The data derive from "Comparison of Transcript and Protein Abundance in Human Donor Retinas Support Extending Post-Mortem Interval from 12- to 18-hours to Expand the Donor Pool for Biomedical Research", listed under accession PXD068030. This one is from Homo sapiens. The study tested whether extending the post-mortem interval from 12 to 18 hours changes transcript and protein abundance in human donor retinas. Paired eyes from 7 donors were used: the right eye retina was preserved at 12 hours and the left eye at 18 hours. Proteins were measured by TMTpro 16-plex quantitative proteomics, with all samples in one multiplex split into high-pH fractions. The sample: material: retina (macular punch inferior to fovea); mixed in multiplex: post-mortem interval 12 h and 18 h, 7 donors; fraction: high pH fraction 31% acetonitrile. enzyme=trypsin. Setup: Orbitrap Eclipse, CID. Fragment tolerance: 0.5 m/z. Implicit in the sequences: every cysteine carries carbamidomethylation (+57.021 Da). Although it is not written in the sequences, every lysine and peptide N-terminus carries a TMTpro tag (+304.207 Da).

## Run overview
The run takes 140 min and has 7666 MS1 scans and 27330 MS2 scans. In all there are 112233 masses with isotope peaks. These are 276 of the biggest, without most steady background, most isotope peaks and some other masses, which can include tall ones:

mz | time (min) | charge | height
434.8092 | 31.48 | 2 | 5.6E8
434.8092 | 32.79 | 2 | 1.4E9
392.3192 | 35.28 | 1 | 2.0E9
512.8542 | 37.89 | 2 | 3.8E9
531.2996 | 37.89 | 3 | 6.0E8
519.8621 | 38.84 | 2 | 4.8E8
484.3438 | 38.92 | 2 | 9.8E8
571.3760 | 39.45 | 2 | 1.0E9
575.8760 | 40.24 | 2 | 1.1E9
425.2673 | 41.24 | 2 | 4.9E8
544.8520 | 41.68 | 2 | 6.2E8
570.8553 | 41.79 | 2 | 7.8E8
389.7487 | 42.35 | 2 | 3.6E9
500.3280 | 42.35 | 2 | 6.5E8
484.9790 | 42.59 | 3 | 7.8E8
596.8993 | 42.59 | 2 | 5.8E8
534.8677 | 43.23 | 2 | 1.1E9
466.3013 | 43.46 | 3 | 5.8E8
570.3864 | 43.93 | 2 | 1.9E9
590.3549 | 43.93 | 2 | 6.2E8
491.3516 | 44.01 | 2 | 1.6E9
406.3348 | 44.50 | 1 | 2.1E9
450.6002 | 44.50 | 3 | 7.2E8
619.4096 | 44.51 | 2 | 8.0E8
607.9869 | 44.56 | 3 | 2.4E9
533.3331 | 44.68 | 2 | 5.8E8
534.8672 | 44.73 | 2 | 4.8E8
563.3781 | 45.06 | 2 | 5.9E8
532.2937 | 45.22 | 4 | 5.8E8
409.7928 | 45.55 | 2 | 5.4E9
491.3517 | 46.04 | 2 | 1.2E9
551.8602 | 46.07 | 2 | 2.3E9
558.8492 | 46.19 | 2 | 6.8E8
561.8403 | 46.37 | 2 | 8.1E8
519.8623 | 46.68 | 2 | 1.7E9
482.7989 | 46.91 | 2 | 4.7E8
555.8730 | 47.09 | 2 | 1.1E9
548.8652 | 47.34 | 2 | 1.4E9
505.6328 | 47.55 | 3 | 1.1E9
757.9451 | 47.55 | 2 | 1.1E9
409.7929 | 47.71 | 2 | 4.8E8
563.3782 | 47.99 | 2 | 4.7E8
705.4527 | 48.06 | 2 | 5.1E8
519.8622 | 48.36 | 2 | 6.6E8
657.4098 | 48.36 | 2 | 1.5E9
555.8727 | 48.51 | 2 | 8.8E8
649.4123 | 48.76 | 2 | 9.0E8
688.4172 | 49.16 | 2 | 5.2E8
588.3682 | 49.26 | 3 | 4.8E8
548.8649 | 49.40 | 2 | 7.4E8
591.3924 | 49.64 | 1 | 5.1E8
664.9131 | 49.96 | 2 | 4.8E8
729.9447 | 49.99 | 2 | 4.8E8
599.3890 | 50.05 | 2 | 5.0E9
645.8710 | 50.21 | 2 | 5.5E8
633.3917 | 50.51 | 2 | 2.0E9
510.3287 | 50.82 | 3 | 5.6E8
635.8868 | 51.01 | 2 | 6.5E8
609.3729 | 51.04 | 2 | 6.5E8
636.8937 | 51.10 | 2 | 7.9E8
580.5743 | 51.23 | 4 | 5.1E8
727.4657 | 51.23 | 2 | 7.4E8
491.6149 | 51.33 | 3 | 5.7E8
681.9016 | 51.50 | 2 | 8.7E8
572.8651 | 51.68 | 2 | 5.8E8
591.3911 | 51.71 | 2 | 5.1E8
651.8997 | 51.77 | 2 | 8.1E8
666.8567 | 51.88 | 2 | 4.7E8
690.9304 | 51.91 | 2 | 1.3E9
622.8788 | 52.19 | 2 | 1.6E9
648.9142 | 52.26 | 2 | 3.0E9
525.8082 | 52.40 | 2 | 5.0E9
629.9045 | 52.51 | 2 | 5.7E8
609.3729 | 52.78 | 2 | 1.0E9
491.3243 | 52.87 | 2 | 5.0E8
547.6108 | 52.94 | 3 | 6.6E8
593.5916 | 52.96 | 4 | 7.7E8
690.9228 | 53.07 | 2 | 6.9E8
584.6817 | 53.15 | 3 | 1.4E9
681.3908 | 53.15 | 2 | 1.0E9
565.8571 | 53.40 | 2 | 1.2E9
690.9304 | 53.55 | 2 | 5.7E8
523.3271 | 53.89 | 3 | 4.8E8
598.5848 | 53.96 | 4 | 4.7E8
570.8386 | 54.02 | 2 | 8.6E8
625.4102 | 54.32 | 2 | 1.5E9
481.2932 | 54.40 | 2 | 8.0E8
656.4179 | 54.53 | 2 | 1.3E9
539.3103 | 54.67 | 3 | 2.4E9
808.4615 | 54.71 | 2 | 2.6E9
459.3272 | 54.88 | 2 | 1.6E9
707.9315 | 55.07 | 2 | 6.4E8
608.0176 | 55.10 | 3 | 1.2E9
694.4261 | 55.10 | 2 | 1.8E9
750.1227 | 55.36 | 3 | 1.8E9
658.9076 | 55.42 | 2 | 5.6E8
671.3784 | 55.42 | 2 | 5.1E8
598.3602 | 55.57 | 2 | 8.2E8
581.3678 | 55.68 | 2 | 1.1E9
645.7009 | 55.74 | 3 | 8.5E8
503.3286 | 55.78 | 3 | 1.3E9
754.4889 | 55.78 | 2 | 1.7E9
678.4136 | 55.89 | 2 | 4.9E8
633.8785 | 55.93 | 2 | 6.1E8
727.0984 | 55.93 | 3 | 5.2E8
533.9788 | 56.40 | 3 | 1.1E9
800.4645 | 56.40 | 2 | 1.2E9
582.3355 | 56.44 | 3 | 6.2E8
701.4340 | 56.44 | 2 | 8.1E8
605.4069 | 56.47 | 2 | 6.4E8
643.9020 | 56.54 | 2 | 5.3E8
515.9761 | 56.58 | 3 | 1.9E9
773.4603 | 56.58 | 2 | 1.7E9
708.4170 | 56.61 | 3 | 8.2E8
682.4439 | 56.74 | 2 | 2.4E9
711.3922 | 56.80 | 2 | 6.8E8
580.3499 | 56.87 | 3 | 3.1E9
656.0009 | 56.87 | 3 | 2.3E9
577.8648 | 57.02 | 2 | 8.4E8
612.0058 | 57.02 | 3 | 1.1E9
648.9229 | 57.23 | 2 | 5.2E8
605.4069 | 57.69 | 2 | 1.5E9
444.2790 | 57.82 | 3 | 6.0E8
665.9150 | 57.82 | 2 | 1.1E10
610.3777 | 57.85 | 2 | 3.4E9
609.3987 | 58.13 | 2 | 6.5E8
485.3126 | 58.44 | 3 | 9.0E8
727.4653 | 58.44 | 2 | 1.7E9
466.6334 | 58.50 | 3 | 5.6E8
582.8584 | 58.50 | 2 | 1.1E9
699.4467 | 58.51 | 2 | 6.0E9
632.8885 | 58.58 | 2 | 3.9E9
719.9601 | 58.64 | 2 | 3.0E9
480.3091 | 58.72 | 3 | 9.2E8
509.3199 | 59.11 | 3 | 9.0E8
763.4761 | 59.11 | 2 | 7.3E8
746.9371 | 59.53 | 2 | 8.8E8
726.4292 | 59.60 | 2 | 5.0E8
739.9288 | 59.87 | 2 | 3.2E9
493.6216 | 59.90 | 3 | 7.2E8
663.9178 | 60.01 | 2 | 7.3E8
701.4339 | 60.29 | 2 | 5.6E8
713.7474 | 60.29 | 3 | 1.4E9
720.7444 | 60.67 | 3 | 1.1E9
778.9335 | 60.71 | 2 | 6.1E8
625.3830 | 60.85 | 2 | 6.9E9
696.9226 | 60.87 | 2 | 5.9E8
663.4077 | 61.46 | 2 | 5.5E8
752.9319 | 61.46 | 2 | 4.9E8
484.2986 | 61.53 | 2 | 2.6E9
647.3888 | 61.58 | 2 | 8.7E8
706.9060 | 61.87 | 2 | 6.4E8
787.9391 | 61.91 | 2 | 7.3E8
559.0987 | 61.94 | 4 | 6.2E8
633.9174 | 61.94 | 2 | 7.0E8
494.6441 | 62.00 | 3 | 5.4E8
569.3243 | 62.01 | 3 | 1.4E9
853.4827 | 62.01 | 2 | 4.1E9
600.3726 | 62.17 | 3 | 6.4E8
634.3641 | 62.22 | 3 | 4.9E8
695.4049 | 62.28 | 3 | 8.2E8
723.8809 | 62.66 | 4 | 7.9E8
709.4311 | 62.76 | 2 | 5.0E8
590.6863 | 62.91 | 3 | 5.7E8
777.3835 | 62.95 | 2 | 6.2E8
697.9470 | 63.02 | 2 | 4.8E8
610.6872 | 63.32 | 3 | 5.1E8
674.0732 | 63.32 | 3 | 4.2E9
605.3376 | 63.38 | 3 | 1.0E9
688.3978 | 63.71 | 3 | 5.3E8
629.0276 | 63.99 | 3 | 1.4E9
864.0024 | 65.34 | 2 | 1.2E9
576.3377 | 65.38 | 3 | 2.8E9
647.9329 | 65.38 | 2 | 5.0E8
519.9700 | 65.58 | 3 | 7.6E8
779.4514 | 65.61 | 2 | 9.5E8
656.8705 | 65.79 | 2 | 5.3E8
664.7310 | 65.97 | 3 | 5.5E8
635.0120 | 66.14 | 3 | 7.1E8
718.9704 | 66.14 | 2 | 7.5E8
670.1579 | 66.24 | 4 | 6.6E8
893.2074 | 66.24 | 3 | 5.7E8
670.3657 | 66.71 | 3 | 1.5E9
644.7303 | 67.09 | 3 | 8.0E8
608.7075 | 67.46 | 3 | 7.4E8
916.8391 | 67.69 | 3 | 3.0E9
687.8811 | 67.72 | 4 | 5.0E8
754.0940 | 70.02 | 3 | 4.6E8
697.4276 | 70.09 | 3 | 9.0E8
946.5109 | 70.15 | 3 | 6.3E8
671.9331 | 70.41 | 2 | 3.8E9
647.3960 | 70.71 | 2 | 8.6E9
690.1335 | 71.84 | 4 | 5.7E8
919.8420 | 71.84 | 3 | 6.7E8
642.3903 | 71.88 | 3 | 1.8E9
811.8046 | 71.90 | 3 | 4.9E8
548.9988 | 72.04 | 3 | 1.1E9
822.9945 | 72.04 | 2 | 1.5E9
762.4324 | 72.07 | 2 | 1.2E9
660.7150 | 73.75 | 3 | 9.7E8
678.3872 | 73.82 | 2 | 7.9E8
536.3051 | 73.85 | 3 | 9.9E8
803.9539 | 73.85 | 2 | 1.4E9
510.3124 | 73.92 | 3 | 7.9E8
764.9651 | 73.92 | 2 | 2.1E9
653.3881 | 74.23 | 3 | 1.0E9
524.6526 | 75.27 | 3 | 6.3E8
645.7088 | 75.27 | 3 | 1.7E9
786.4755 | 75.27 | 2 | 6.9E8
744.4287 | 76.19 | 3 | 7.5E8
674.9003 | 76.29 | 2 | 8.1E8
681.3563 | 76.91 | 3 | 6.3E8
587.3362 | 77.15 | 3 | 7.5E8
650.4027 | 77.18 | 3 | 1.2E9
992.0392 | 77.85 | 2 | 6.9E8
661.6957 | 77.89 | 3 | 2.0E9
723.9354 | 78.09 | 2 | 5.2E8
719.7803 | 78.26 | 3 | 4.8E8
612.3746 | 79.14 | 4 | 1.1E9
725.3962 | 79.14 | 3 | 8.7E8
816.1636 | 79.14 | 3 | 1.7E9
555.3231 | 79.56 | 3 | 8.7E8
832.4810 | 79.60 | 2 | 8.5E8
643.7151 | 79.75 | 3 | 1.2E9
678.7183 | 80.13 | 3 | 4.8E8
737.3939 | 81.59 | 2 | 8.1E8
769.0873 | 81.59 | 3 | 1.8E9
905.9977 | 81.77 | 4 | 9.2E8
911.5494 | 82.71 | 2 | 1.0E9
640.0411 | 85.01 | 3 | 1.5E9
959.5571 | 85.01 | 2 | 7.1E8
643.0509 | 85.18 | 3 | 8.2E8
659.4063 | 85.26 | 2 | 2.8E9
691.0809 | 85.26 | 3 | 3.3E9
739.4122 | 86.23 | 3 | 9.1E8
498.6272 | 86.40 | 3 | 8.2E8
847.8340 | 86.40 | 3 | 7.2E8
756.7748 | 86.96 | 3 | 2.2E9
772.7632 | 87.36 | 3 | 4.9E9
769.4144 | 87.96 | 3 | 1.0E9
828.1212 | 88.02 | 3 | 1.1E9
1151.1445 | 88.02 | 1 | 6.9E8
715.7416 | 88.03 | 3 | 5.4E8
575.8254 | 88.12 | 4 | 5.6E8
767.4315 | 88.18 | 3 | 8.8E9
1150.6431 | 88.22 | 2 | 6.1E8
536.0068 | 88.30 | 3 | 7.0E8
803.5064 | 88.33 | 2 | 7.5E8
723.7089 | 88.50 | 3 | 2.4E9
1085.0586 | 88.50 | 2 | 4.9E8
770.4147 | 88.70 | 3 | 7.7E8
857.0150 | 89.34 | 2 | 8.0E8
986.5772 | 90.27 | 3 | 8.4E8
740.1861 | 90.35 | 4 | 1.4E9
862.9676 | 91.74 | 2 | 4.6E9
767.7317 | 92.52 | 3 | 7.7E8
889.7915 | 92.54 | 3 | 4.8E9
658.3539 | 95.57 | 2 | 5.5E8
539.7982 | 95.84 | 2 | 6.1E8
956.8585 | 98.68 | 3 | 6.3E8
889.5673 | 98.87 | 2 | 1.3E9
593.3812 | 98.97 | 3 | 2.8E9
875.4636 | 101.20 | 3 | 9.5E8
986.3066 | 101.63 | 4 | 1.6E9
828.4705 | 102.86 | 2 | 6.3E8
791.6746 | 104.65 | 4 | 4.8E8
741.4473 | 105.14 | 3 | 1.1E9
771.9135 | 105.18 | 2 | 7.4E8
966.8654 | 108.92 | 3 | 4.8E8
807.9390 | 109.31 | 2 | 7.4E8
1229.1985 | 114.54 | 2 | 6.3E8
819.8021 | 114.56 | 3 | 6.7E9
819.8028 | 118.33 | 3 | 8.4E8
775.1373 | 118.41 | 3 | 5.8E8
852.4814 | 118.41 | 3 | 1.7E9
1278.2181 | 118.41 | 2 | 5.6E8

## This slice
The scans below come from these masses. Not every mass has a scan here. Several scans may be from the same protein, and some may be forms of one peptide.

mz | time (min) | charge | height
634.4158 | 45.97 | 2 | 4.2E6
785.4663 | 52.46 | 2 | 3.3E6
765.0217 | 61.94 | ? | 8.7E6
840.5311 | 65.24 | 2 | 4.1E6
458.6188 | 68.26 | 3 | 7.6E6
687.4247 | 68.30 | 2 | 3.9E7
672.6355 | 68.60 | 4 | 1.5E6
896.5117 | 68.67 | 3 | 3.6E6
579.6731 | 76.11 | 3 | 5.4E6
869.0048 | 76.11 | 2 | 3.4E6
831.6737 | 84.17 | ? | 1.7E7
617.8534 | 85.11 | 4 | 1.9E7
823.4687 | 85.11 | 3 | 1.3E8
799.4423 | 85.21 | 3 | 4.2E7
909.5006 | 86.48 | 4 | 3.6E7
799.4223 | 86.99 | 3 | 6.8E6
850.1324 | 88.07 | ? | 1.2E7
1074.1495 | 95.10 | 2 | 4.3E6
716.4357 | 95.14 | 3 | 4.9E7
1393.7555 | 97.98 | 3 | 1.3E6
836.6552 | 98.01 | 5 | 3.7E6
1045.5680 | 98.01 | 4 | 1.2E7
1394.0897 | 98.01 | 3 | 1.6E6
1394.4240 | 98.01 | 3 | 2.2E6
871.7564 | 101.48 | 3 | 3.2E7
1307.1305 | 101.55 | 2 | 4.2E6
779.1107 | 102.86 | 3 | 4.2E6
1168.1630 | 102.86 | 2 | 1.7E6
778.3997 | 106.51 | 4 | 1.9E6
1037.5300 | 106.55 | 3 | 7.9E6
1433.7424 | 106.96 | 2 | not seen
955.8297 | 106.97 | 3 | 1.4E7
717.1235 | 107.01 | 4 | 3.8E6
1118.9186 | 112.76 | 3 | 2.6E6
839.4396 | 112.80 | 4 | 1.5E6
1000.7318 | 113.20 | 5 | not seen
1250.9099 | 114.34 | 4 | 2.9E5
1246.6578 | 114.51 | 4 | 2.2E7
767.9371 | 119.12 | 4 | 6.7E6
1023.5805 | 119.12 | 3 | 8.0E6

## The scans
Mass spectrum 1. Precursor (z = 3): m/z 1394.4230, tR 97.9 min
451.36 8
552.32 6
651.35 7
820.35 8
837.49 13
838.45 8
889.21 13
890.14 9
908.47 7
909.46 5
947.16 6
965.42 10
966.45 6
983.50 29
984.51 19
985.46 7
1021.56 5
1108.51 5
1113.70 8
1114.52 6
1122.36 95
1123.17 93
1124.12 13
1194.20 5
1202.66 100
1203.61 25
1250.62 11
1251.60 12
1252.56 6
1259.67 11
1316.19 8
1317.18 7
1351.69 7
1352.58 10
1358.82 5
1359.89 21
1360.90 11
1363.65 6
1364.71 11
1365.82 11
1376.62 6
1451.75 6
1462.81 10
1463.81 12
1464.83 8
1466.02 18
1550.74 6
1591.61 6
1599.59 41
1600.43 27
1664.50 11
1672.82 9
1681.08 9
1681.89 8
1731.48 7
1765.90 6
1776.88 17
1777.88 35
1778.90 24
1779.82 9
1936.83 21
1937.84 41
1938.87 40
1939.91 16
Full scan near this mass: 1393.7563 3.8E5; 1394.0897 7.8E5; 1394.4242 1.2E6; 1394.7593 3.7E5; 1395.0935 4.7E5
Candidate peptides:
1. TELATYPGIIVSNICPGPVQSN[Deamidated]IVENSLAGEVTK picked at isotope +1	weak, 45%
2. TELATYPGIIVSNICPGPVQSNIVEN[Deamidated]SLAGEVTK picked at isotope +1	weak, 45%
From: Dehydrogenase/reductase SDR family member 7 (DHRS7, Q9Y394)
Fragment ions under the best match: y_1 (451.36); y_2 (552.32); y_3 (651.35); y_5 (837.49); y_6 (908.47); y_7 (1021.56); y_8 (1108.51); y_10 (1351.69); y_14 (1765.90); y_19^2+ (1122.36); y_20^2+ (1202.66); y_22^2+ (1316.19); y_23^2+ (1359.89); y_25^2+ (1466.02); y_27^2+ (1550.74); y_28^2+ (1599.59); y_29^2+ (1681.08); y_30^2+ (1731.48); b_6 (983.50); b_9 (1250.62); b_10 (1363.65); b_11 (1462.81); b_14 (1776.88); b_14^2+ (889.21); b_15 (1936.83); b_21^2+ (1251.60); y_19-H2O^2+ (1113.70); b_6-H2O (965.42); y_5 isotope (838.45); y_6 isotope (909.46); b_6-H2O isotope (966.45); b_6 isotope (984.51)

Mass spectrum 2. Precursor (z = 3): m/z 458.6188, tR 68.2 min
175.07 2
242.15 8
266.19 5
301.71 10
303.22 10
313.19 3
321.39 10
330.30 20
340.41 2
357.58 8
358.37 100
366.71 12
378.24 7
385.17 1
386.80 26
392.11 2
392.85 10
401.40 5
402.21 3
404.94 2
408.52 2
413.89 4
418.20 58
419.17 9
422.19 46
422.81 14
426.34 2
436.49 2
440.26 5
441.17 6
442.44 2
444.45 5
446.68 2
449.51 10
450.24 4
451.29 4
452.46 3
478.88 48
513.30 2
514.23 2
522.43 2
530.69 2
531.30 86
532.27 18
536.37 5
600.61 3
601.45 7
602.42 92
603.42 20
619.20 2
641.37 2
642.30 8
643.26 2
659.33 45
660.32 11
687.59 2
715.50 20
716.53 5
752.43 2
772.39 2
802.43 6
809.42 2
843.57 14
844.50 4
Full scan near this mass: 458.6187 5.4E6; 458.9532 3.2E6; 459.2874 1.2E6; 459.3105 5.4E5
Candidate peptides:
1. LLALQLDQR	very strong, 99%
From: Retinol dehydrogenase 5 (RDH5, Q92781)
Fragment ions: y_1 (175.07); y_2 (303.22); y_3 (418.20); y_4 (531.30); y_5 (659.33); y_5^2+ (330.30); y_6 (772.39); y_6^2+ (386.80); b_3 (602.42); b_3^2+ (301.71); b_4 (715.50); b_4^2+ (358.37); b_5 (843.57); b_7^2+ (536.37); y_4-NH3 (514.23); y_5-NH3 (642.30); y_5-H2O^2+ (321.39); y_7^2+ or b_5^2+ (422.19); y_8^2+ or b_6^2+ (478.88); y_3 isotope (419.17); y_4 isotope (532.27); b_3 isotope (603.42); y_5-NH3 isotope (643.26); y_5 isotope (660.32); b_4 isotope (716.53); b_5 isotope (844.50)

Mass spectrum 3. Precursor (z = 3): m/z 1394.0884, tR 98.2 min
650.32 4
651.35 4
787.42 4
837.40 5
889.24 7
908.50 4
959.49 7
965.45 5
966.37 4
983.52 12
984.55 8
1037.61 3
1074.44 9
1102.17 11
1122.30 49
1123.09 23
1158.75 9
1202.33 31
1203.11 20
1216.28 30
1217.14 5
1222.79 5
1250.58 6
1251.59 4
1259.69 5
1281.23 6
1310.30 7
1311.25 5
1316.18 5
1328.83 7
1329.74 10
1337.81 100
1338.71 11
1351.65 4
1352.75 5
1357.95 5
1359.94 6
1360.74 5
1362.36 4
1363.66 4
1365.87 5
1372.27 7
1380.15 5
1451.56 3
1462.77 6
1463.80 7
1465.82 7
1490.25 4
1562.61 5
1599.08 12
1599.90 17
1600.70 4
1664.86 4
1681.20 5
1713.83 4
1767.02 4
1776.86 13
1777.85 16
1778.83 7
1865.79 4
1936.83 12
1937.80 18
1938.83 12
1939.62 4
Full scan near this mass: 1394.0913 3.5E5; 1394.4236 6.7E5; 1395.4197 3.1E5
Candidate peptides:
1. TELATYPGIIVSNICPGPVQSNIVENSLAGEVTK picked at isotope +1	weak, 45%
2. TELATYPGIIVSN[Deamidated]ICPGPVQSNIVENSLAGEVTK	very weak, 20%
3. TELATYPGIIVSNICPGPVQSN[Deamidated]IVENSLAGEVTK	very weak, 15%
From: Dehydrogenase/reductase SDR family member 7 (DHRS7, Q9Y394)
Fragment ions under the best match: y_5 (837.40); y_6 (908.50); y_10 (1351.65); y_19^2+ (1122.30); y_20^2+ (1202.33); y_28^2+ (1599.08); b_6 (983.52); b_9 (1250.58); b_10 (1363.66); b_11 (1462.77); b_14 (1776.86); b_15 (1936.83); b_6-H2O (965.45); b_6-H2O isotope (966.37); b_6 isotope (984.55); b_14 isotope (1777.85)

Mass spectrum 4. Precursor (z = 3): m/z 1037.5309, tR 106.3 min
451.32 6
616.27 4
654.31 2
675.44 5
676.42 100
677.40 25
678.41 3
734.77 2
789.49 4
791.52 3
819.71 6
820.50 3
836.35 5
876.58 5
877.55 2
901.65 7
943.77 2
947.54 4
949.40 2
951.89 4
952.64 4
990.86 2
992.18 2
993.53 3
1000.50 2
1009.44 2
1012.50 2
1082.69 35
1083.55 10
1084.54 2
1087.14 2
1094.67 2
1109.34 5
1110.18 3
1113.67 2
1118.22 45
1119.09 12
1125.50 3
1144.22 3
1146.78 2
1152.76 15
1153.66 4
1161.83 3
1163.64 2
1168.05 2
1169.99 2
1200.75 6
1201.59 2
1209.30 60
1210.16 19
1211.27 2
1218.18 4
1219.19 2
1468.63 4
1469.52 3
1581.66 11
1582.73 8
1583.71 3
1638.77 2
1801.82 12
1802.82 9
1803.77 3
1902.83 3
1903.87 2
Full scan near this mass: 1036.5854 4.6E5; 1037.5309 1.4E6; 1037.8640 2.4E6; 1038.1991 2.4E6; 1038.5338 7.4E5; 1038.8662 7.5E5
Candidate peptides:
1. GCDNNFIEDVLGYTNFASIPQK	very strong, 99%
From: Protein transport protein Sec24B (SEC24B, O95487)
Fragment ions: y_1 (451.32); y_3 (676.42); y_4 (789.49); y_5 (876.58); y_6 (947.54); y_7 (1094.67); y_15^2+ (993.53); b_6 (1012.50); b_7 (1125.50); b_10 (1468.63); b_11 (1581.66); b_11^2+ (791.52); b_12 (1638.77); b_13 (1801.82); b_13^2+ (901.65); b_14 (1902.83); b_14^2+ (951.89); b_16^2+ (1082.69); b_17^2+ (1118.22); b_19^2+ (1218.18); b_18-H2O^2+ (1152.76); b_19-H2O^2+ (1209.30); y_3 isotope (677.40); y_5 isotope (877.55); b_10 isotope (1469.52); b_11 isotope (1582.73); b_13 isotope (1802.82); b_14 isotope (1903.87)

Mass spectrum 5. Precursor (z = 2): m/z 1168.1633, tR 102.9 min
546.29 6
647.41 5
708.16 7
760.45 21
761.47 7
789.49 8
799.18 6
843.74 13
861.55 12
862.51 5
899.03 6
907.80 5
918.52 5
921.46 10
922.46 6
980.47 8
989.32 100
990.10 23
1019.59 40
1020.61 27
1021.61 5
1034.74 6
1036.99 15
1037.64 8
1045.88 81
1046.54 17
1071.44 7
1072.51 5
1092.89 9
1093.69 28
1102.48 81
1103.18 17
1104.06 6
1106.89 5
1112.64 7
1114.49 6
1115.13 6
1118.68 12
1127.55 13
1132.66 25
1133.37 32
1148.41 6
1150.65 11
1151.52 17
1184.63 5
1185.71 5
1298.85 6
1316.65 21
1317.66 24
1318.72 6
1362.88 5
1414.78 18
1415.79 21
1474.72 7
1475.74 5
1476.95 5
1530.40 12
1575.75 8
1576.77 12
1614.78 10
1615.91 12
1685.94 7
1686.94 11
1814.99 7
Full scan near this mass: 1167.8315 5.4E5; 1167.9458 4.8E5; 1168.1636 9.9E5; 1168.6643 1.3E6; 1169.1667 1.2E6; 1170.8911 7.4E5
Candidate peptides:
1. QITITGTPANISLAQYLIN	very strong, 99%
From: Poly(rC)-binding protein 3 (PCBP3, P57721)
Fragment ions: y_8 (921.46); y_12 (1316.65); y_14 (1474.72); y_15 (1575.75); b_2 (546.29); b_3 (647.41); b_4 (760.45); b_5 (861.55); b_6 (918.52); b_7 (1019.59); b_11 (1414.78); b_13 (1614.78); b_14 (1685.94); b_4 isotope (761.47); b_5 isotope (862.51); y_8 isotope (922.46); b_7 isotope (1020.61); y_14 isotope (1475.74); b_13 isotope (1615.91)

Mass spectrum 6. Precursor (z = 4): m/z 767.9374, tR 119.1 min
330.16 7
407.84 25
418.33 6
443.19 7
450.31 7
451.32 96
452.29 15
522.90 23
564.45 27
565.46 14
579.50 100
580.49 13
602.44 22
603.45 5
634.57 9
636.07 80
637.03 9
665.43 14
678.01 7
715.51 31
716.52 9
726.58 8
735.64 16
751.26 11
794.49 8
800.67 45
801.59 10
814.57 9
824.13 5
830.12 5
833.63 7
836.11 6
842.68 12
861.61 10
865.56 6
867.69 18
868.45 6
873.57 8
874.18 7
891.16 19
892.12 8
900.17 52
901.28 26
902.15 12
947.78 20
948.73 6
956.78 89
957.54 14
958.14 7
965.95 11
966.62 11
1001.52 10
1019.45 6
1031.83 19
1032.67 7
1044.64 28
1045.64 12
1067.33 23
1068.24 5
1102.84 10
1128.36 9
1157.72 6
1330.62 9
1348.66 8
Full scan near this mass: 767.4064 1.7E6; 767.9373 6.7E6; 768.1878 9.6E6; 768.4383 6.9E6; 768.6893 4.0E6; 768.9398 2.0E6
Candidate peptides:
1. IAIIVDDIIDDVDSFLAAAETLK	very strong, 99%
From: Phosphoribosyl pyrophosphate synthase-associated protein 2 (PRPSAP2, O60256)
Fragment ions: y_1 (451.32); y_2 (564.45); y_3 (665.43); y_4 (794.49); y_5 (865.56); y_9^2+ (634.57); y_10^2+ (678.01); y_11^2+ (735.64); y_13^2+ (842.68); y_14^2+ (900.17); y_15^2+ (956.78); y_18^2+ (1128.36); b_1 (418.33); b_3 (602.44); b_4 (715.51); b_5 (814.57); b_5^2+ (407.84); b_7 (1044.64); b_8 (1157.72); b_8^2+ (579.50); b_9^2+ (636.07); b_11^2+ (751.26); b_12^2+ (800.67); b_16^2+ (1031.83); b_17^2+ (1067.33); b_18^2+ (1102.84); y_11-H2O^2+ (726.58); y_13-H2O^2+ (833.63); y_14-H2O^2+ (891.16); y_1 isotope (452.29); b_3 isotope (603.45); b_4 isotope (716.52); b_7 isotope (1045.64)

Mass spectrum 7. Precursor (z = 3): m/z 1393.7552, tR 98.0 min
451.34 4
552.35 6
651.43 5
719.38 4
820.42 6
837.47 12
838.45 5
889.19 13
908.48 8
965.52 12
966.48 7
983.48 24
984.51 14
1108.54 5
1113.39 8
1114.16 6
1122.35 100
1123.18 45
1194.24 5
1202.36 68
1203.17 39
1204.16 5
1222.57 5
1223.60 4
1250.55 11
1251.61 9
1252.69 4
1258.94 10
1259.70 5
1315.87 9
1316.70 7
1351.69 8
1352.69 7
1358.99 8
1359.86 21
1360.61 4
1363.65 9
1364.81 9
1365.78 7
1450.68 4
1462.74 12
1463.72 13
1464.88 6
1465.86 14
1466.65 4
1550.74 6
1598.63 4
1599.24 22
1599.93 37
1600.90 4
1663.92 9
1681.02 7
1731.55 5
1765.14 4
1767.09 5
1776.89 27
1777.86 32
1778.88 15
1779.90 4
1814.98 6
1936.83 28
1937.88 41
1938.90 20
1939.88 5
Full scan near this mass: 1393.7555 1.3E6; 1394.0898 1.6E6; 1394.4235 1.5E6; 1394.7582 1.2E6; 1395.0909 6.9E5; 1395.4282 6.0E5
Candidate peptides:
1. TELATYPGIIVSNICPGPVQSNIVENSLAGEVTK	very strong, 99%
From: Dehydrogenase/reductase SDR family member 7 (DHRS7, Q9Y394)
Fragment ions: y_1 (451.34); y_2 (552.35); y_3 (651.43); y_5 (837.47); y_6 (908.48); y_8 (1108.54); y_9 (1222.57); y_10 (1351.69); y_11 (1450.68); y_19^2+ (1122.35); y_20^2+ (1202.36); y_21^2+ (1258.94); y_22^2+ (1315.87); y_23^2+ (1358.99); y_27^2+ (1550.74); y_28^2+ (1599.24); b_4 (719.38); b_6 (983.48); b_9 (1250.55); b_10 (1363.65); b_11 (1462.74); b_13 (1663.92); b_14 (1776.89); b_14^2+ (889.19); b_15 (1936.83); b_6-H2O (965.52); y_5 isotope (838.45); b_6-H2O isotope (966.48); b_6 isotope (984.51); y_9 isotope (1223.60); y_10 isotope (1352.69); b_11 isotope (1463.72); b_14 isotope (1777.86)

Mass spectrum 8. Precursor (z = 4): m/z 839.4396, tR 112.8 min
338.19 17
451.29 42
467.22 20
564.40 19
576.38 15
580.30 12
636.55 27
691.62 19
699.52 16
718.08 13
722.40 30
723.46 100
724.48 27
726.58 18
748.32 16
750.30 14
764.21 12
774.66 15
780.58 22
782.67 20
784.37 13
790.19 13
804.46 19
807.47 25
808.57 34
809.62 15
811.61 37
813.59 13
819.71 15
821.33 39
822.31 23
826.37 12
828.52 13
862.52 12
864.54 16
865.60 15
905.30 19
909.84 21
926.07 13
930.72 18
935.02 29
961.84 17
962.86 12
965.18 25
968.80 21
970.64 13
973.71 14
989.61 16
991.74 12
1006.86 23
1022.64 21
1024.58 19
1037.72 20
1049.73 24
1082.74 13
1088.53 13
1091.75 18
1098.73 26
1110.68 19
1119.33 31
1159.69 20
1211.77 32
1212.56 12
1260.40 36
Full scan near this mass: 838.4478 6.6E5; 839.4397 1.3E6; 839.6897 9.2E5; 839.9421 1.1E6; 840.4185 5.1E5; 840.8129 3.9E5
Candidate peptides:
1. GTLFLPPEPGPFPGIVDM[Oxidation]FGTGGGLLEYR	strong, 95%
From: Acyl-coenzyme A thioesterase 1 (ACOT1, Q86TX2) (or a close relative)
Fragment ions: y_2 (338.19); y_3 (467.22); y_4 (580.30); y_6 (750.30); y_7 (807.47); y_8 (864.54); y_10 (1022.64); y_21^2+ (1098.73); y_23^2+ (1211.77); y_24^2+ (1260.40); b_3 (576.38); b_4 (723.46); b_8 (1159.69); a_5 (808.57); b_4 isotope (724.48)

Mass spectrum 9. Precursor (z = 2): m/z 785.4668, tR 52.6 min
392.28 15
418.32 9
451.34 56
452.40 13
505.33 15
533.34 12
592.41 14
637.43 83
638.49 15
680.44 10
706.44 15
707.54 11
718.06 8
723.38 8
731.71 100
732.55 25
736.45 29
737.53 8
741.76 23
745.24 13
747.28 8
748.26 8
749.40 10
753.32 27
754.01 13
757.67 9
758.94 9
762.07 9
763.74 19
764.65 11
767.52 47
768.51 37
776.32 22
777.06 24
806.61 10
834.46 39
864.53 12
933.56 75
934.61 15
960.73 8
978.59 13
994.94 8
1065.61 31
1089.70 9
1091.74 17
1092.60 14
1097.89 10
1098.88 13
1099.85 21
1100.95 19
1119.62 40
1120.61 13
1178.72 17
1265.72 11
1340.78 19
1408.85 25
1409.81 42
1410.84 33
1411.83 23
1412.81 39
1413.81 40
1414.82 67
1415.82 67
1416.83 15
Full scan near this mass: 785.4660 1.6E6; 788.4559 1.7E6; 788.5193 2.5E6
Candidate peptides:
1. SISNQVWK	very strong, 99%
From: Transient receptor potential cation channel subfamily M member 1 (TRPM1, Q7Z4N2) (or a close relative)
Fragment ions: y_1 (451.34); y_2 (637.43); y_3 (736.45); y_4 (864.53); y_5 (978.59); y_6 (1065.61); y_6^2+ (533.34); y_7 (1178.72); b_1 (392.28); b_2 (505.33); b_3 (592.41); b_4 (706.44); b_5 (834.46); b_6 (933.56); b_7 (1119.62); precursor-H2O^2+ (776.32); y_1 isotope (452.40); y_2 isotope (638.49); y_3 isotope (737.53); b_6 isotope (934.61); b_7 isotope (1120.61)

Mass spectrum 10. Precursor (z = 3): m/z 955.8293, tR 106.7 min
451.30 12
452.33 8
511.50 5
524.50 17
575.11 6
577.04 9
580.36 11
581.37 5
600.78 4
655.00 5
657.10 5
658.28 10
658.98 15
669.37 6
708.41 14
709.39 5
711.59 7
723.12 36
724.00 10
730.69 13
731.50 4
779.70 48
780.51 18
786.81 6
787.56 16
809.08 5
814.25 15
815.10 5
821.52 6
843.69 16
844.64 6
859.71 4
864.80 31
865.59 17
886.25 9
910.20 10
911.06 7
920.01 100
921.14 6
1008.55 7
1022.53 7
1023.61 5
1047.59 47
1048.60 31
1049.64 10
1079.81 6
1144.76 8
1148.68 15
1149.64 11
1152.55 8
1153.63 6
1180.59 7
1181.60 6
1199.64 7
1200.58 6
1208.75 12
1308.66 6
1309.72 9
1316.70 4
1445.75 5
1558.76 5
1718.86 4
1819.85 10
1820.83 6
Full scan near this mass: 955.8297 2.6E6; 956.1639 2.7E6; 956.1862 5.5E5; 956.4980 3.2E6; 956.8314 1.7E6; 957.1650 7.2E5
Candidate peptides:
1. FPLMLDMYELCTPELQEK	very strong, 99%
From: Ubiquitin carboxyl-terminal hydrolase 14 (USP14, P54578)
Fragment ions: y_1 (451.30); y_2 (580.36); y_3 (708.41); y_4 (821.52); y_6 (1047.59); y_6^2+ (524.50); y_7 (1148.68); y_8 (1308.66); y_8^2+ (655.00); y_9^2+ (711.59); b_7 (1152.55); b_7^2+ (577.04); b_8^2+ (658.28); b_9^2+ (723.12); b_10^2+ (779.70); b_11^2+ (859.71); b_12^2+ (910.20); b_15^2+ (1079.81); y_2 isotope (581.37); y_3 isotope (709.39); y_6 isotope (1048.60); y_7 isotope (1149.64); b_7 isotope (1153.63)

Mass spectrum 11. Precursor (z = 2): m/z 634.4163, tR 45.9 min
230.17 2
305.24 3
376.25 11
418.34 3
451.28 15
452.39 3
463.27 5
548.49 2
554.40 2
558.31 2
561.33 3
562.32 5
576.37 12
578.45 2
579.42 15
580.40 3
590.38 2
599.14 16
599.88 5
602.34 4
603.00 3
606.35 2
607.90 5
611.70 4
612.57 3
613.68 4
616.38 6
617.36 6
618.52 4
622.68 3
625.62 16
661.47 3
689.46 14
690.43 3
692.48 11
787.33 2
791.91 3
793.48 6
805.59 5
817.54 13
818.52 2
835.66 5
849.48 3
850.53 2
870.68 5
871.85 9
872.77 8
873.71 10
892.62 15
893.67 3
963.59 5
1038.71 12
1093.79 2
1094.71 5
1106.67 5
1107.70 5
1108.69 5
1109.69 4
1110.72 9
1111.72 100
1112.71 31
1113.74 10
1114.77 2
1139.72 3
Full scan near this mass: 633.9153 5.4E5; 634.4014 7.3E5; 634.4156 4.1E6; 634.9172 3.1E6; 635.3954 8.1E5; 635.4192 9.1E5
Candidate peptides:
1. ASLLAGK	strong, 95%
From: Acyl-coenzyme A thioesterase 1 (ACOT1, Q86TX2) (or a close relative)
Fragment ions: y_1 (451.28); y_3 (579.42); y_4 (692.48); y_5 (805.59); y_6 (892.62); b_1 (376.25); b_2 (463.27); b_3 (576.37); b_4 (689.46); b_6 (817.54); y_3-H2O (561.33); y_3-NH3 (562.32); b_3-H2O (558.31); a_3 (548.49); a_4 (661.47); precursor-H2O^2+ (625.62); y_1 isotope (452.39); y_3 isotope (580.40); b_4 isotope (690.43); b_6 isotope (818.52); y_6 isotope (893.67)

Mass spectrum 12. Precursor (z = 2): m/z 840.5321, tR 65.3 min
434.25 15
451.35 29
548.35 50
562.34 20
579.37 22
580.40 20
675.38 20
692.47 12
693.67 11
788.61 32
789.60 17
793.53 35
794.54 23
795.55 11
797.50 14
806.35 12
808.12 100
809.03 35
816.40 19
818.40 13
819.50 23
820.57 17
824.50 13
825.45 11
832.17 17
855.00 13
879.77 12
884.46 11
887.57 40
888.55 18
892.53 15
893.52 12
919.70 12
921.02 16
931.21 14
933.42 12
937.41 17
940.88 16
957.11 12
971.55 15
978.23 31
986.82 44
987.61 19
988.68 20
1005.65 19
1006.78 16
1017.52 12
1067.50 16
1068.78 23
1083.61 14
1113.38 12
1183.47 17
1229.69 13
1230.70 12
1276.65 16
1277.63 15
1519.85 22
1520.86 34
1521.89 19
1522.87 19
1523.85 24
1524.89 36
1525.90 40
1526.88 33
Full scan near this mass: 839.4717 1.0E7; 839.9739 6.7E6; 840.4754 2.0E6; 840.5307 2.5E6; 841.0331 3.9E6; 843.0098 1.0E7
Candidate peptides:
1. EQLLVTIQK	very strong, 99%
From: Transient receptor potential cation channel subfamily M member 1 (TRPM1, Q7Z4N2)
Fragment ions: y_1 (451.35); y_2 (579.37); y_3 (692.47); y_4 (793.53); y_5 (892.53); y_6 (1005.65); b_1 (434.25); b_2 (562.34); b_3 (675.38); b_4 (788.61); b_5 (887.57); b_8 (1229.69); b_6-NH3 (971.55); b_7-H2O (1083.61); b_6 or y_6-NH3 (988.68); b_4 isotope (789.60); y_4 isotope (794.54); b_5 isotope (888.55); y_6 isotope (1006.78); b_8 isotope (1230.70)

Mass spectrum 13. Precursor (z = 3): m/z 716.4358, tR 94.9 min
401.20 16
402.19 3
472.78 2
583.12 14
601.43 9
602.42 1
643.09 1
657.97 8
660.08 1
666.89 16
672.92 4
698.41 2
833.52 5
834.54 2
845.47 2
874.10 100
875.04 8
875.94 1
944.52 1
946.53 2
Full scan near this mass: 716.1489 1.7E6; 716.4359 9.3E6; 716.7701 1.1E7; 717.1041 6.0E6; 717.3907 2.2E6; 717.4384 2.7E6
Candidate peptides:
1. NLEAIVQEIKPTAL	strong, 90%
From: NADP-dependent malic enzyme (ME1, P48163)
Fragment ions: y_4 (401.20); y_5 (833.52); b_5 (845.47); b_6 (944.52); b_6^2+ (472.78); b_8^2+ (601.43); b_9^2+ (657.97); b_10^2+ (874.10); y_4 isotope (402.19); y_5 isotope (834.54)

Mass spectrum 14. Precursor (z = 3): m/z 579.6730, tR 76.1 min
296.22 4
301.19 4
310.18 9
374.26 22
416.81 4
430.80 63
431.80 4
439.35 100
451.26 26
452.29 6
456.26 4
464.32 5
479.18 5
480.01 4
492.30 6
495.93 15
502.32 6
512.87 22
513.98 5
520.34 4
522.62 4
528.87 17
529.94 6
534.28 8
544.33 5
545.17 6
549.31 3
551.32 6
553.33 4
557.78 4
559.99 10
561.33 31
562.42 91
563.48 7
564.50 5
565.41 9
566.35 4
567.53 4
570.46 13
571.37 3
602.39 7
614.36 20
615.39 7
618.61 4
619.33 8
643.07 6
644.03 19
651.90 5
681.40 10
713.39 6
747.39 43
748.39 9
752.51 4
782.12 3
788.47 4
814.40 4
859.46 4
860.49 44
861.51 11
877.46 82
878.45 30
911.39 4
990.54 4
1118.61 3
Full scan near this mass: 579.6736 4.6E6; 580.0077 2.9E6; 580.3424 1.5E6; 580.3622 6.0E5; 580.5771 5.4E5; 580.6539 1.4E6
Candidate peptides:
1. QSVQIPVFVM[Oxidation]IR	very strong, 99%
From: Copper homeostasis protein cutC homolog (CUTC, Q9NTM9)
Fragment ions: y_4 (534.28); y_5 (681.40); y_7 (877.46); y_7^2+ (439.35); y_8 (990.54); y_8^2+ (495.93); y_9 (1118.61); y_9^2+ (559.99); b_3 (619.33); b_3^2+ (310.18); b_4 (747.39); b_4^2+ (374.26); b_5 (860.49); b_7^2+ (528.87); b_9^2+ (651.90); b_11^2+ (782.12); y_11-H2O^2+ (644.03); b_2-H2O (502.32); a_2 (492.30); b_5^2+ or y_7-NH3^2+ (430.80); b_4 isotope (748.39); b_5 isotope (861.51); y_7 isotope (878.45)

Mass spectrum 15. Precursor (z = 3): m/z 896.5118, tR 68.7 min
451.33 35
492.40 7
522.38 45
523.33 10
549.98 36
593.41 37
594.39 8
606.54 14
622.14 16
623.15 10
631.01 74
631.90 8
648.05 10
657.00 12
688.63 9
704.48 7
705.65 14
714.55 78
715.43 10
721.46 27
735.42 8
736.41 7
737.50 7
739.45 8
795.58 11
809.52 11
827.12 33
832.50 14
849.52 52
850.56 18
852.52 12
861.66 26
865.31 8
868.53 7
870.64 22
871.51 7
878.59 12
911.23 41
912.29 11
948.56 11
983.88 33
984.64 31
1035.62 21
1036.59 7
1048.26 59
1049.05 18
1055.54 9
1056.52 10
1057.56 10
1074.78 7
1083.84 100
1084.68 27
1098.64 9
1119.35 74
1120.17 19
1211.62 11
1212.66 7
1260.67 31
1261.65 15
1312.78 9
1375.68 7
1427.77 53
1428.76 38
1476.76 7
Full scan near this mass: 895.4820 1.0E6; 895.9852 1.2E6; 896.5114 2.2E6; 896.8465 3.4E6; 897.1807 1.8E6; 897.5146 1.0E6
Candidate peptides:
1. LHTTLLDITDPQSVQQAAK	very strong, 99%
From: Retinol dehydrogenase 5 (RDH5, Q92781)
Fragment ions: y_1 (451.33); y_2 (522.38); y_3 (593.41); y_4 (721.46); y_5 (849.52); y_6 (948.56); y_7 (1035.62); y_9 (1260.67); y_9^2+ (631.01); y_10 (1375.68); y_10^2+ (688.63); y_11 (1476.76); y_12^2+ (795.58); b_6^2+ (492.40); b_7 (1098.64); b_7^2+ (549.98); b_8 (1211.62); b_8^2+ (606.54); b_9 (1312.78); b_9^2+ (657.00); b_10 (1427.77); b_10^2+ (714.55); b_12^2+ (827.12); b_15^2+ (983.88); b_16^2+ (1048.26); b_17^2+ (1083.84); b_18^2+ (1119.35); y_4-NH3 (704.48); y_5-NH3 (832.50); b_5-H2O (852.52); b_9-H2O^2+ (648.05); b_10-H2O^2+ (705.65); b_13-H2O^2+ (861.66); b_14-H2O^2+ (911.23); b_17-H2O^2+ (1074.78); b_13^2+ or b_5 (870.64); y_2 isotope (523.33); y_3 isotope (594.39); y_5 isotope (850.56); y_7 isotope (1036.59); b_8 isotope (1212.66); y_9 isotope (1261.65); b_10 isotope (1428.76)

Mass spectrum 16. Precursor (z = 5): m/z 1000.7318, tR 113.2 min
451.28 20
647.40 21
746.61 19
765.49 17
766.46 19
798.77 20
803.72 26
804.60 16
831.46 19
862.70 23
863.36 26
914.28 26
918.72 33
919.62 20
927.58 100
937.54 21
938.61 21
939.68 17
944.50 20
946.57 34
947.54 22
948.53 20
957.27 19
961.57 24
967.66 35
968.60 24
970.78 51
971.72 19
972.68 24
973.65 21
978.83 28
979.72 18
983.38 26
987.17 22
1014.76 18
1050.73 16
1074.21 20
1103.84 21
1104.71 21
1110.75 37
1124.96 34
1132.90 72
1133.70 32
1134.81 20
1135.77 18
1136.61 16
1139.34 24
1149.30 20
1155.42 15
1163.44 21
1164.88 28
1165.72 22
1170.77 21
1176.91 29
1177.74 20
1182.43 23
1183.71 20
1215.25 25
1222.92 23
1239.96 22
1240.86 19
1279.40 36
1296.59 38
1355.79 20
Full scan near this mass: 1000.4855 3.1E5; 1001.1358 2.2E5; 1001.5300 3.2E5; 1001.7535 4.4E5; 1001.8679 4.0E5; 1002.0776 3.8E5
Candidate peptides:
1. LALYTACGGM[Oxidation]NPQECLPVILDVGTENEELLKDPLYIGLR	strong, 85%
From: NADP-dependent malic enzyme (ME1, P48163)
Fragment ions: y_7 (831.46); y_8 (946.57); y_10^2+ (746.61); y_17^2+ (1132.90); y_19^2+ (1239.96); y_20^2+ (1296.59); y_23^3+ (967.66); y_28^3+ (1176.91); b_4 (765.49); b_6 (937.54); y_8 isotope (947.54)

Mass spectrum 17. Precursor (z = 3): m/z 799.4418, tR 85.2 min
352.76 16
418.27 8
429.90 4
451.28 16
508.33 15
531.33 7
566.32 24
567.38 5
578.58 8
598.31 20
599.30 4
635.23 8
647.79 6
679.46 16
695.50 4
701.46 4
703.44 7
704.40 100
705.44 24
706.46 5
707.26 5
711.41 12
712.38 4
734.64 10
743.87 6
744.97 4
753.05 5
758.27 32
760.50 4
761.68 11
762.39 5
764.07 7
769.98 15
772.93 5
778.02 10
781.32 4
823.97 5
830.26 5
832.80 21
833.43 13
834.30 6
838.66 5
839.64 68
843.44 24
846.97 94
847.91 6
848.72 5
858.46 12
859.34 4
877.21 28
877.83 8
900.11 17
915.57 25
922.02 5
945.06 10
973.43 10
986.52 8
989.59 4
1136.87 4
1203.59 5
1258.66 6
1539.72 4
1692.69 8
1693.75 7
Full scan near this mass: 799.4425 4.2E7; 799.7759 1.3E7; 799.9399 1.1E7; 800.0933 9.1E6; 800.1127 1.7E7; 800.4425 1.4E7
Candidate peptides:
1. ILGLGDLGCN[Deamidated]GM[Oxidation]GIPVGK	strong, 90%
From: NADP-dependent malic enzyme (ME1, P48163)
Fragment ions: y_1 (451.28); y_2 (508.33); y_4 (704.40); y_4^2+ (352.76); b_1 (418.27); b_2 (531.33); b_4 (701.46); b_5 (758.27); b_7 (986.52); b_9 (1203.59); b_14 (1692.69); b_14^2+ (846.97); b_16^2+ (945.06); b_17^2+ (973.43); y_14-H2O^2+ (839.64); b_11-H2O^2+ (679.46); b_13-H2O^2+ (781.32); y_4 isotope (705.44); b_14 isotope (1693.75)

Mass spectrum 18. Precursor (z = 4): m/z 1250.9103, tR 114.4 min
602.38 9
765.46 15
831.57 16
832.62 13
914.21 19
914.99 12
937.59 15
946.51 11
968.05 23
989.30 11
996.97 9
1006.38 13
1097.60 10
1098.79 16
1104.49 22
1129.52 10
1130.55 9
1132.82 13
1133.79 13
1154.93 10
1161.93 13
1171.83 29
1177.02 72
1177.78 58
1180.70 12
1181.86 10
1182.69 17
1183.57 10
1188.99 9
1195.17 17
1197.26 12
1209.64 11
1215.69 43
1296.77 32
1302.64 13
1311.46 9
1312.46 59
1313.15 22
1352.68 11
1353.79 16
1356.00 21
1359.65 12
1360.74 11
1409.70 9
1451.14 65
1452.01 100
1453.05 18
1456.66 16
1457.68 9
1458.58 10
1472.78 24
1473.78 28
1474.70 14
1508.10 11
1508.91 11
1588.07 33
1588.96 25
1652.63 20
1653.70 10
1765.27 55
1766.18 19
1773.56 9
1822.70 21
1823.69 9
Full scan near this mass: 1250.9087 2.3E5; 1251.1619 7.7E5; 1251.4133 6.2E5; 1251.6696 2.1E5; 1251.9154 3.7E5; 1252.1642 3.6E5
Candidate peptides:
1. LALYTACGGM[Oxidation]NPQECLPVILDVGTENEELLKDPLYIGLR picked at isotope +1	moderate, 75%
2. LALYTACGGM[Oxidation]NPQECLPVILDVGTEN[Deamidated]EELLKDPLYIGLR	very weak, 10%
Deamidation and a 13C precursor both add about 1 Da.
From: NADP-dependent malic enzyme (ME1, P48163)
Fragment ions under the best match: y_7 (831.57); y_8 (946.51); y_14^2+ (989.30); y_17^2+ (1132.82); y_21^2+ (1352.68); y_23^2+ (1451.14); y_28^3+ (1177.02); b_3 (602.38); b_4 (765.46); b_6 (937.59); b_7 (1097.60); b_11 (1472.78); b_22-H2O^2+ (1359.65)

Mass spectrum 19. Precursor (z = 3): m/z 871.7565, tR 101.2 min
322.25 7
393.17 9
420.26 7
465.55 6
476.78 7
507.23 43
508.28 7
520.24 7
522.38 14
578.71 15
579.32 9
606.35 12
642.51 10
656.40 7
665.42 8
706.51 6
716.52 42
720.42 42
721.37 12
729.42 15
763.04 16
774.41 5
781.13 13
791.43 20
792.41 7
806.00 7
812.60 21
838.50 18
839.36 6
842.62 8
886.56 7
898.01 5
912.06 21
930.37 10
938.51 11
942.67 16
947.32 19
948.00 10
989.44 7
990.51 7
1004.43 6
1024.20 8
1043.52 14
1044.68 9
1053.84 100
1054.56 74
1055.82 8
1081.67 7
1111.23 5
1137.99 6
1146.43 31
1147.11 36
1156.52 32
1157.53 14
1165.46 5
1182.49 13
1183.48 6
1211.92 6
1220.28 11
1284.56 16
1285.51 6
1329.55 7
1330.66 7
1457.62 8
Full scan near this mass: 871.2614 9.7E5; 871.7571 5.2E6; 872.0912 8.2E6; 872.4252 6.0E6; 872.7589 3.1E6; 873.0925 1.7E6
Candidate peptides:
1. YGMNCLIQFEDFANVNAFR	very strong, 99%
From: NADP-dependent malic enzyme (ME1, P48163)
Fragment ions: y_2 (322.25); y_3 (393.17); y_4 (507.23); y_5 (606.35); y_6 (720.42); y_7 (791.43); y_8 (938.51); y_10 (1182.49); y_11 (1329.55); y_11^2+ (665.42); y_12 (1457.62); y_12^2+ (729.42); y_14^2+ (842.62); b_5 (930.37); b_6 (1043.52); b_6^2+ (522.38); b_7 (1156.52); b_8 (1284.56); b_9^2+ (716.52); b_10^2+ (781.13); b_11^2+ (838.50); b_12^2+ (912.06); b_13^2+ (947.32); b_14^2+ (1004.43); b_15^2+ (1053.84); b_16^2+ (1111.23); b_17^2+ (1146.43); b_18^2+ (1220.28); y_7-NH3 (774.41); y_4 isotope (508.28); y_6 isotope (721.37); y_7 isotope (792.41); b_6 isotope (1044.68); b_7 isotope (1157.53); y_10 isotope (1183.48); b_8 isotope (1285.51); y_11 isotope (1330.66)

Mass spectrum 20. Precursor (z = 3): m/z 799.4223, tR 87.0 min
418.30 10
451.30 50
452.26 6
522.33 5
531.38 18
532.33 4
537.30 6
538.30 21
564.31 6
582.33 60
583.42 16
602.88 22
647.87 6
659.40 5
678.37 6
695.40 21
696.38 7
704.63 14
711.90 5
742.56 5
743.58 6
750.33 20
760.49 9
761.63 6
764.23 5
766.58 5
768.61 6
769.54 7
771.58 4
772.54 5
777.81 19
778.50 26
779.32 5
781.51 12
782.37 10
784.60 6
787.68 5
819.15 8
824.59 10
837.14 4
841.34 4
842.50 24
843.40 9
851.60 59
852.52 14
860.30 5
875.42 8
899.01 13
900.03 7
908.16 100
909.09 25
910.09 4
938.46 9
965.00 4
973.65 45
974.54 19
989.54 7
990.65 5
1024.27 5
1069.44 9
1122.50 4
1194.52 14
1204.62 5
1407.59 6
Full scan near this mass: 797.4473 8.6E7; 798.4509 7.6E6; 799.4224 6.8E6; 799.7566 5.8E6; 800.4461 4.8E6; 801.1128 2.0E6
Candidate peptides:
1. IIGATDSCGDLM[Oxidation]FLMK	very strong, 99%
From: Chromobox protein homolog 5 (CBX5, P45973)
Fragment ions: y_1 (451.30); y_2 (582.33); y_3 (695.40); y_4 (842.50); y_5 (989.54); b_1 (418.30); b_2 (531.38); b_4 (659.40); b_5 (760.49); b_6 (875.42); b_8 (1122.50); b_10^2+ (647.87); b_11 (1407.59); b_11^2+ (704.63); b_12^2+ (777.81); b_13^2+ (851.60); b_14^2+ (908.16); b_15^2+ (973.65); y_2-H2O (564.31); y_3-NH3 (678.37); b_14-H2O^2+ (899.01); y_1 isotope (452.26); b_2 isotope (532.33); y_2 isotope (583.42); y_3 isotope (696.38); y_4 isotope (843.40); y_5 isotope (990.65)

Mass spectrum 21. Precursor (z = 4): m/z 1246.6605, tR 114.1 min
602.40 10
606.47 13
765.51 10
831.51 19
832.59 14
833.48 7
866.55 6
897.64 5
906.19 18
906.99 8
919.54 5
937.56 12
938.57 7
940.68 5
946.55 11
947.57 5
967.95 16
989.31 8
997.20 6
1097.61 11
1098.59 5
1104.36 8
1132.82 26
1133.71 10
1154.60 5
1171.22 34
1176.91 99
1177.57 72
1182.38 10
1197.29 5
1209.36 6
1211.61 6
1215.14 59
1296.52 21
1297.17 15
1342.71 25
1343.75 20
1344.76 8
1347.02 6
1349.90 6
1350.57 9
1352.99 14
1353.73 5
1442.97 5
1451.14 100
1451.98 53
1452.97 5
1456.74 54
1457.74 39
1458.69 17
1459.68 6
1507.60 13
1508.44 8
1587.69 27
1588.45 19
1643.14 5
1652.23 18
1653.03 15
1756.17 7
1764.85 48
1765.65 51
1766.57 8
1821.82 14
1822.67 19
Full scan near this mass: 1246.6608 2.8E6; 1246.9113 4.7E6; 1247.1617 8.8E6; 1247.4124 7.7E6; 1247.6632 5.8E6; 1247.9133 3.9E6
Compared with scan 16, this peptide measures about 16.01 Da lighter. Shared peaks include scan 16's b_4, b_6, y_7, y_8, y_17^2+, y_23^3+ and y_28^3+.
Candidate peptides:
1. LALYTACGGMNPQECLPVILDVGTENEELLKDPLYIGLR	very strong, 99%
From: NADP-dependent malic enzyme (ME1, P48163)
Fragment ions: y_7 (831.51); y_8 (946.55); y_14^2+ (989.31); y_16^2+ (1104.36); y_17^2+ (1132.82); y_18^2+ (1182.38); y_21^2+ (1352.99); y_23^2+ (1451.14); y_23^3+ (967.95); y_24^2+ (1507.60); y_25^2+ (1587.69); y_26^2+ (1652.23); y_28^2+ (1764.85); y_28^3+ (1176.91); y_29^2+ (1821.82); y_29^3+ (1215.14); y_33^3+ (1349.90); b_3 (602.40); b_4 (765.51); b_5 (866.55); b_6 (937.56); b_7 (1097.61); b_8 (1154.60); b_9 (1211.61); b_9^2+ (606.47); b_10 (1342.71); b_11 (1456.74); b_14^2+ (906.19); b_19^2+ (1197.29); y_26-H2O^2+ (1643.14); b_6-H2O (919.54); y_20^2+ or y_32^3+ (1296.52); b_6 isotope (938.57); y_8 isotope (947.57); b_7 isotope (1098.59); b_10 isotope (1343.75); b_11 isotope (1457.74)

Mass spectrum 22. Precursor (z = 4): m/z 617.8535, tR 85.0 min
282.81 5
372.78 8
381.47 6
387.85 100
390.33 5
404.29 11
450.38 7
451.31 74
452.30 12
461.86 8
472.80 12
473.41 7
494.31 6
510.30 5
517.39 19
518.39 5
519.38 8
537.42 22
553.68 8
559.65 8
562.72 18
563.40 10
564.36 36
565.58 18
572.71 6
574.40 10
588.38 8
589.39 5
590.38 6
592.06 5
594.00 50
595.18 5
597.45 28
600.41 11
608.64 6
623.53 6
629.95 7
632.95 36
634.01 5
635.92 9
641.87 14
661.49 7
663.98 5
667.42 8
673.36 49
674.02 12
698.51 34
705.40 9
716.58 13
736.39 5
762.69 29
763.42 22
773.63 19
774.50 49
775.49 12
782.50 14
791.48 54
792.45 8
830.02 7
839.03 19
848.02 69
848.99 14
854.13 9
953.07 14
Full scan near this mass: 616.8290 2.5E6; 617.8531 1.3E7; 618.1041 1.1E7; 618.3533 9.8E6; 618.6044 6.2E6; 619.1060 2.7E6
Candidate peptides:
1. VLTSGCDSSALEGLPLIK	very strong, 99%
From: Copper homeostasis protein cutC homolog (CUTC, Q9NTM9)
Fragment ions: y_1 (451.31); y_2 (564.36); y_2^2+ (282.81); y_4 (774.50); y_4^2+ (387.85); y_6^2+ (472.80); y_7^2+ (537.42); y_8^2+ (594.00); y_10^2+ (673.36); y_11^2+ (716.58); y_13^2+ (854.13); b_1 (404.29); b_2 (517.39); b_4 (705.40); b_10^2+ (641.87); b_11^2+ (698.51); b_13^2+ (791.48); b_14^2+ (848.02); b_16^2+ (953.07); b_3-H2O (600.41); b_9-H2O^2+ (597.45); b_10-H2O^2+ (632.95); b_13-H2O^2+ (782.50); b_14-H2O^2+ (839.03); a_3 (590.38); y_1 isotope (452.30); b_2 isotope (518.39); y_4 isotope (775.49)

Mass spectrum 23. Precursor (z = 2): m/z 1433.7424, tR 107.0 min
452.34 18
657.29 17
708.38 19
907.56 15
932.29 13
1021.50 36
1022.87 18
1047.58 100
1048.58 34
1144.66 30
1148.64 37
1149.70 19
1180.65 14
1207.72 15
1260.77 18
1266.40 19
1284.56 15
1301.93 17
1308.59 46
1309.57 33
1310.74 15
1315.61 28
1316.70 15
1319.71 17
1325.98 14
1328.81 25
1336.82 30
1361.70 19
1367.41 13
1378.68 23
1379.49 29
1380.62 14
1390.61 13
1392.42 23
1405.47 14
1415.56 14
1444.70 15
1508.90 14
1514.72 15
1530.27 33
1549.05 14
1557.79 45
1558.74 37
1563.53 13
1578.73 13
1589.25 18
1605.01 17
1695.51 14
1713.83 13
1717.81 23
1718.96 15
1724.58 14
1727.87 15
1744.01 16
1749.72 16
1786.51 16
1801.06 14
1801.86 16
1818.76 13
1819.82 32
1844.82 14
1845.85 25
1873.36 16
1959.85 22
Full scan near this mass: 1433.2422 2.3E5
Candidate peptides:
1. FPLMLDMYELCTPELQEK picked at isotope +1	very strong, 99%
From: Ubiquitin carboxyl-terminal hydrolase 14 (USP14, P54578)
Fragment ions: y_3 (708.38); y_6 (1047.58); y_7 (1148.64); y_8 (1308.59); y_11 (1713.83); y_12 (1844.82); y_13 (1959.85); y_17^2+ (1207.72); b_1 (452.34); b_6 (1021.50); b_8 (1315.61); b_9 (1444.70); b_10 (1557.79); b_11 (1717.81); b_12 (1818.76); y_6 isotope (1048.58); y_7 isotope (1149.70); y_8 isotope (1309.57); b_8 isotope (1316.70); b_10 isotope (1558.74); b_11 isotope (1718.96)

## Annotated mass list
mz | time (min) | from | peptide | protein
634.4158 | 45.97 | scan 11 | ASLLAGK | ACOT1 (or a close relative)
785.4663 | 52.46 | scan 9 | SISNQVWK | TRPM1 (or a close relative)
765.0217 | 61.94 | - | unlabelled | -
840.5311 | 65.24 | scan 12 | EQLLVTIQK | TRPM1
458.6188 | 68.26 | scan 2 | LLALQLDQR | RDH5
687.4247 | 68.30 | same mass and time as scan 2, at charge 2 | LLALQLDQR | RDH5
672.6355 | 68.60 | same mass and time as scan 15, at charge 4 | LHTTLLDITDPQSVQQAAK | RDH5
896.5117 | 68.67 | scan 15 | LHTTLLDITDPQSVQQAAK | RDH5
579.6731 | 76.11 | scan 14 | QSVQIPVFVM[Oxidation]IR | CUTC
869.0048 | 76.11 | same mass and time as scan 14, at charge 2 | QSVQIPVFVM[Oxidation]IR | CUTC
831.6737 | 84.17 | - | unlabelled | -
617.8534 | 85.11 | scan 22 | VLTSGCDSSALEGLPLIK | CUTC
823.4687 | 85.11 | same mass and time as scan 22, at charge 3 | VLTSGCDSSALEGLPLIK | CUTC
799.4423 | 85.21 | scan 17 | ILGLGDLGCN[Deamidated]GM[Oxidation]GIPVGK | ME1
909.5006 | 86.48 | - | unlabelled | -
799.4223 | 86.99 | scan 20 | IIGATDSCGDLM[Oxidation]FLMK | CBX5
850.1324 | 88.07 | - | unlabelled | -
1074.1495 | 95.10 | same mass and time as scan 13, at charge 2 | NLEAIVQEIKPTAL | ME1
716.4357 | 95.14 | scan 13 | NLEAIVQEIKPTAL | ME1
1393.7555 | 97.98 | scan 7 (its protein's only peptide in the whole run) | TELATYPGIIVSNICPGPVQSNIVENSLAGEVTK | DHRS7 (rests on one peptide)
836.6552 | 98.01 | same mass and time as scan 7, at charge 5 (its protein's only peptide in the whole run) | TELATYPGIIVSNICPGPVQSNIVENSLAGEVTK | DHRS7 (rests on one peptide)
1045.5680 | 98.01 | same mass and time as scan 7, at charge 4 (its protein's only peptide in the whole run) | TELATYPGIIVSNICPGPVQSNIVENSLAGEVTK | DHRS7 (rests on one peptide)
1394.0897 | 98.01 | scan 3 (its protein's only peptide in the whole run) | TELATYPGIIVSNICPGPVQSNIVENSLAGEVTK picked at isotope +1 (modification uncertain) | DHRS7 (rests on one peptide)
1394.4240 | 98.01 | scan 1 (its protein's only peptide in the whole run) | TELATYPGIIVSNICPGPVQSN[Deamidated]IVENSLAGEVTK picked at isotope +1 (uncertain) | DHRS7 (rests on one peptide)
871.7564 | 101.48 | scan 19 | YGMNCLIQFEDFANVNAFR | ME1
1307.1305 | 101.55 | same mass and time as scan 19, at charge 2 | YGMNCLIQFEDFANVNAFR | ME1
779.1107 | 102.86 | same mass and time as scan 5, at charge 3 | QITITGTPANISLAQYLIN | PCBP3
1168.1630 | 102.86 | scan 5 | QITITGTPANISLAQYLIN | PCBP3
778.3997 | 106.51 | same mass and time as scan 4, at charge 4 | GCDNNFIEDVLGYTNFASIPQK | SEC24B
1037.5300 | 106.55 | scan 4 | GCDNNFIEDVLGYTNFASIPQK | SEC24B
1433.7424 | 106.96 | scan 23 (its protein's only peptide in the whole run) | FPLMLDMYELCTPELQEK picked at isotope +1 | USP14 (rests on one peptide)
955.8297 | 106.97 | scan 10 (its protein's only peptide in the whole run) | FPLMLDMYELCTPELQEK | USP14 (rests on one peptide)
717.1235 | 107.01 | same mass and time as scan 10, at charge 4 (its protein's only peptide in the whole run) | FPLMLDMYELCTPELQEK | USP14 (rests on one peptide)
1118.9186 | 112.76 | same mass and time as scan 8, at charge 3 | GTLFLPPEPGPFPGIVDM[Oxidation]FGTGGGLLEYR | ACOT1 (or a close relative)
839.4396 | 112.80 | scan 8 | GTLFLPPEPGPFPGIVDM[Oxidation]FGTGGGLLEYR | ACOT1 (or a close relative)
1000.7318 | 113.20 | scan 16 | LALYTACGGM[Oxidation]NPQECLPVILDVGTENEELLKDPLYIGLR | ME1
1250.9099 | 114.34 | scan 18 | LALYTACGGM[Oxidation]NPQECLPVILDVGTENEELLKDPLYIGLR picked at isotope +1 (uncertain) | ME1
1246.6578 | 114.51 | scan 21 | LALYTACGGMNPQECLPVILDVGTENEELLKDPLYIGLR | ME1
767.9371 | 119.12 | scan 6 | IAIIVDDIIDDVDSFLAAAETLK | PRPSAP2
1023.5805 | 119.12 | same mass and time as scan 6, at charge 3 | IAIIVDDIIDDVDSFLAAAETLK | PRPSAP2

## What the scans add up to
- Scans 2 and 15: 2 peptides of Retinol dehydrogenase 5 (RDH5, Q92781). These scans cover residues 43-51 and 76-94 of its 318 residues.
- Scans 8 and 11: 2 peptides of Acyl-coenzyme A thioesterase 1 (ACOT1, Q86TX2). These scans cover residues 146-181 of its 421 residues. Each could also come from a close relative.
- Scans 9 and 12: 2 peptides of Transient receptor potential cation channel subfamily M member 1 (TRPM1, Q7Z4N2). These scans cover residues 308-316 and 1084-1091 of its 1603 residues. 1 of the peptides could also come from a close relative.
- Scans 13, 16, 17, 18, 19 and 21: 4 peptides of NADP-dependent malic enzyme (ME1, P48163). These scans cover residues 156-212, 236-254 and 363-376 of its 572 residues.
- Scans 14 and 22: 2 peptides of Copper homeostasis protein cutC homolog (CUTC, Q9NTM9). These scans cover residues 72-83 and 169-186 of its 273 residues.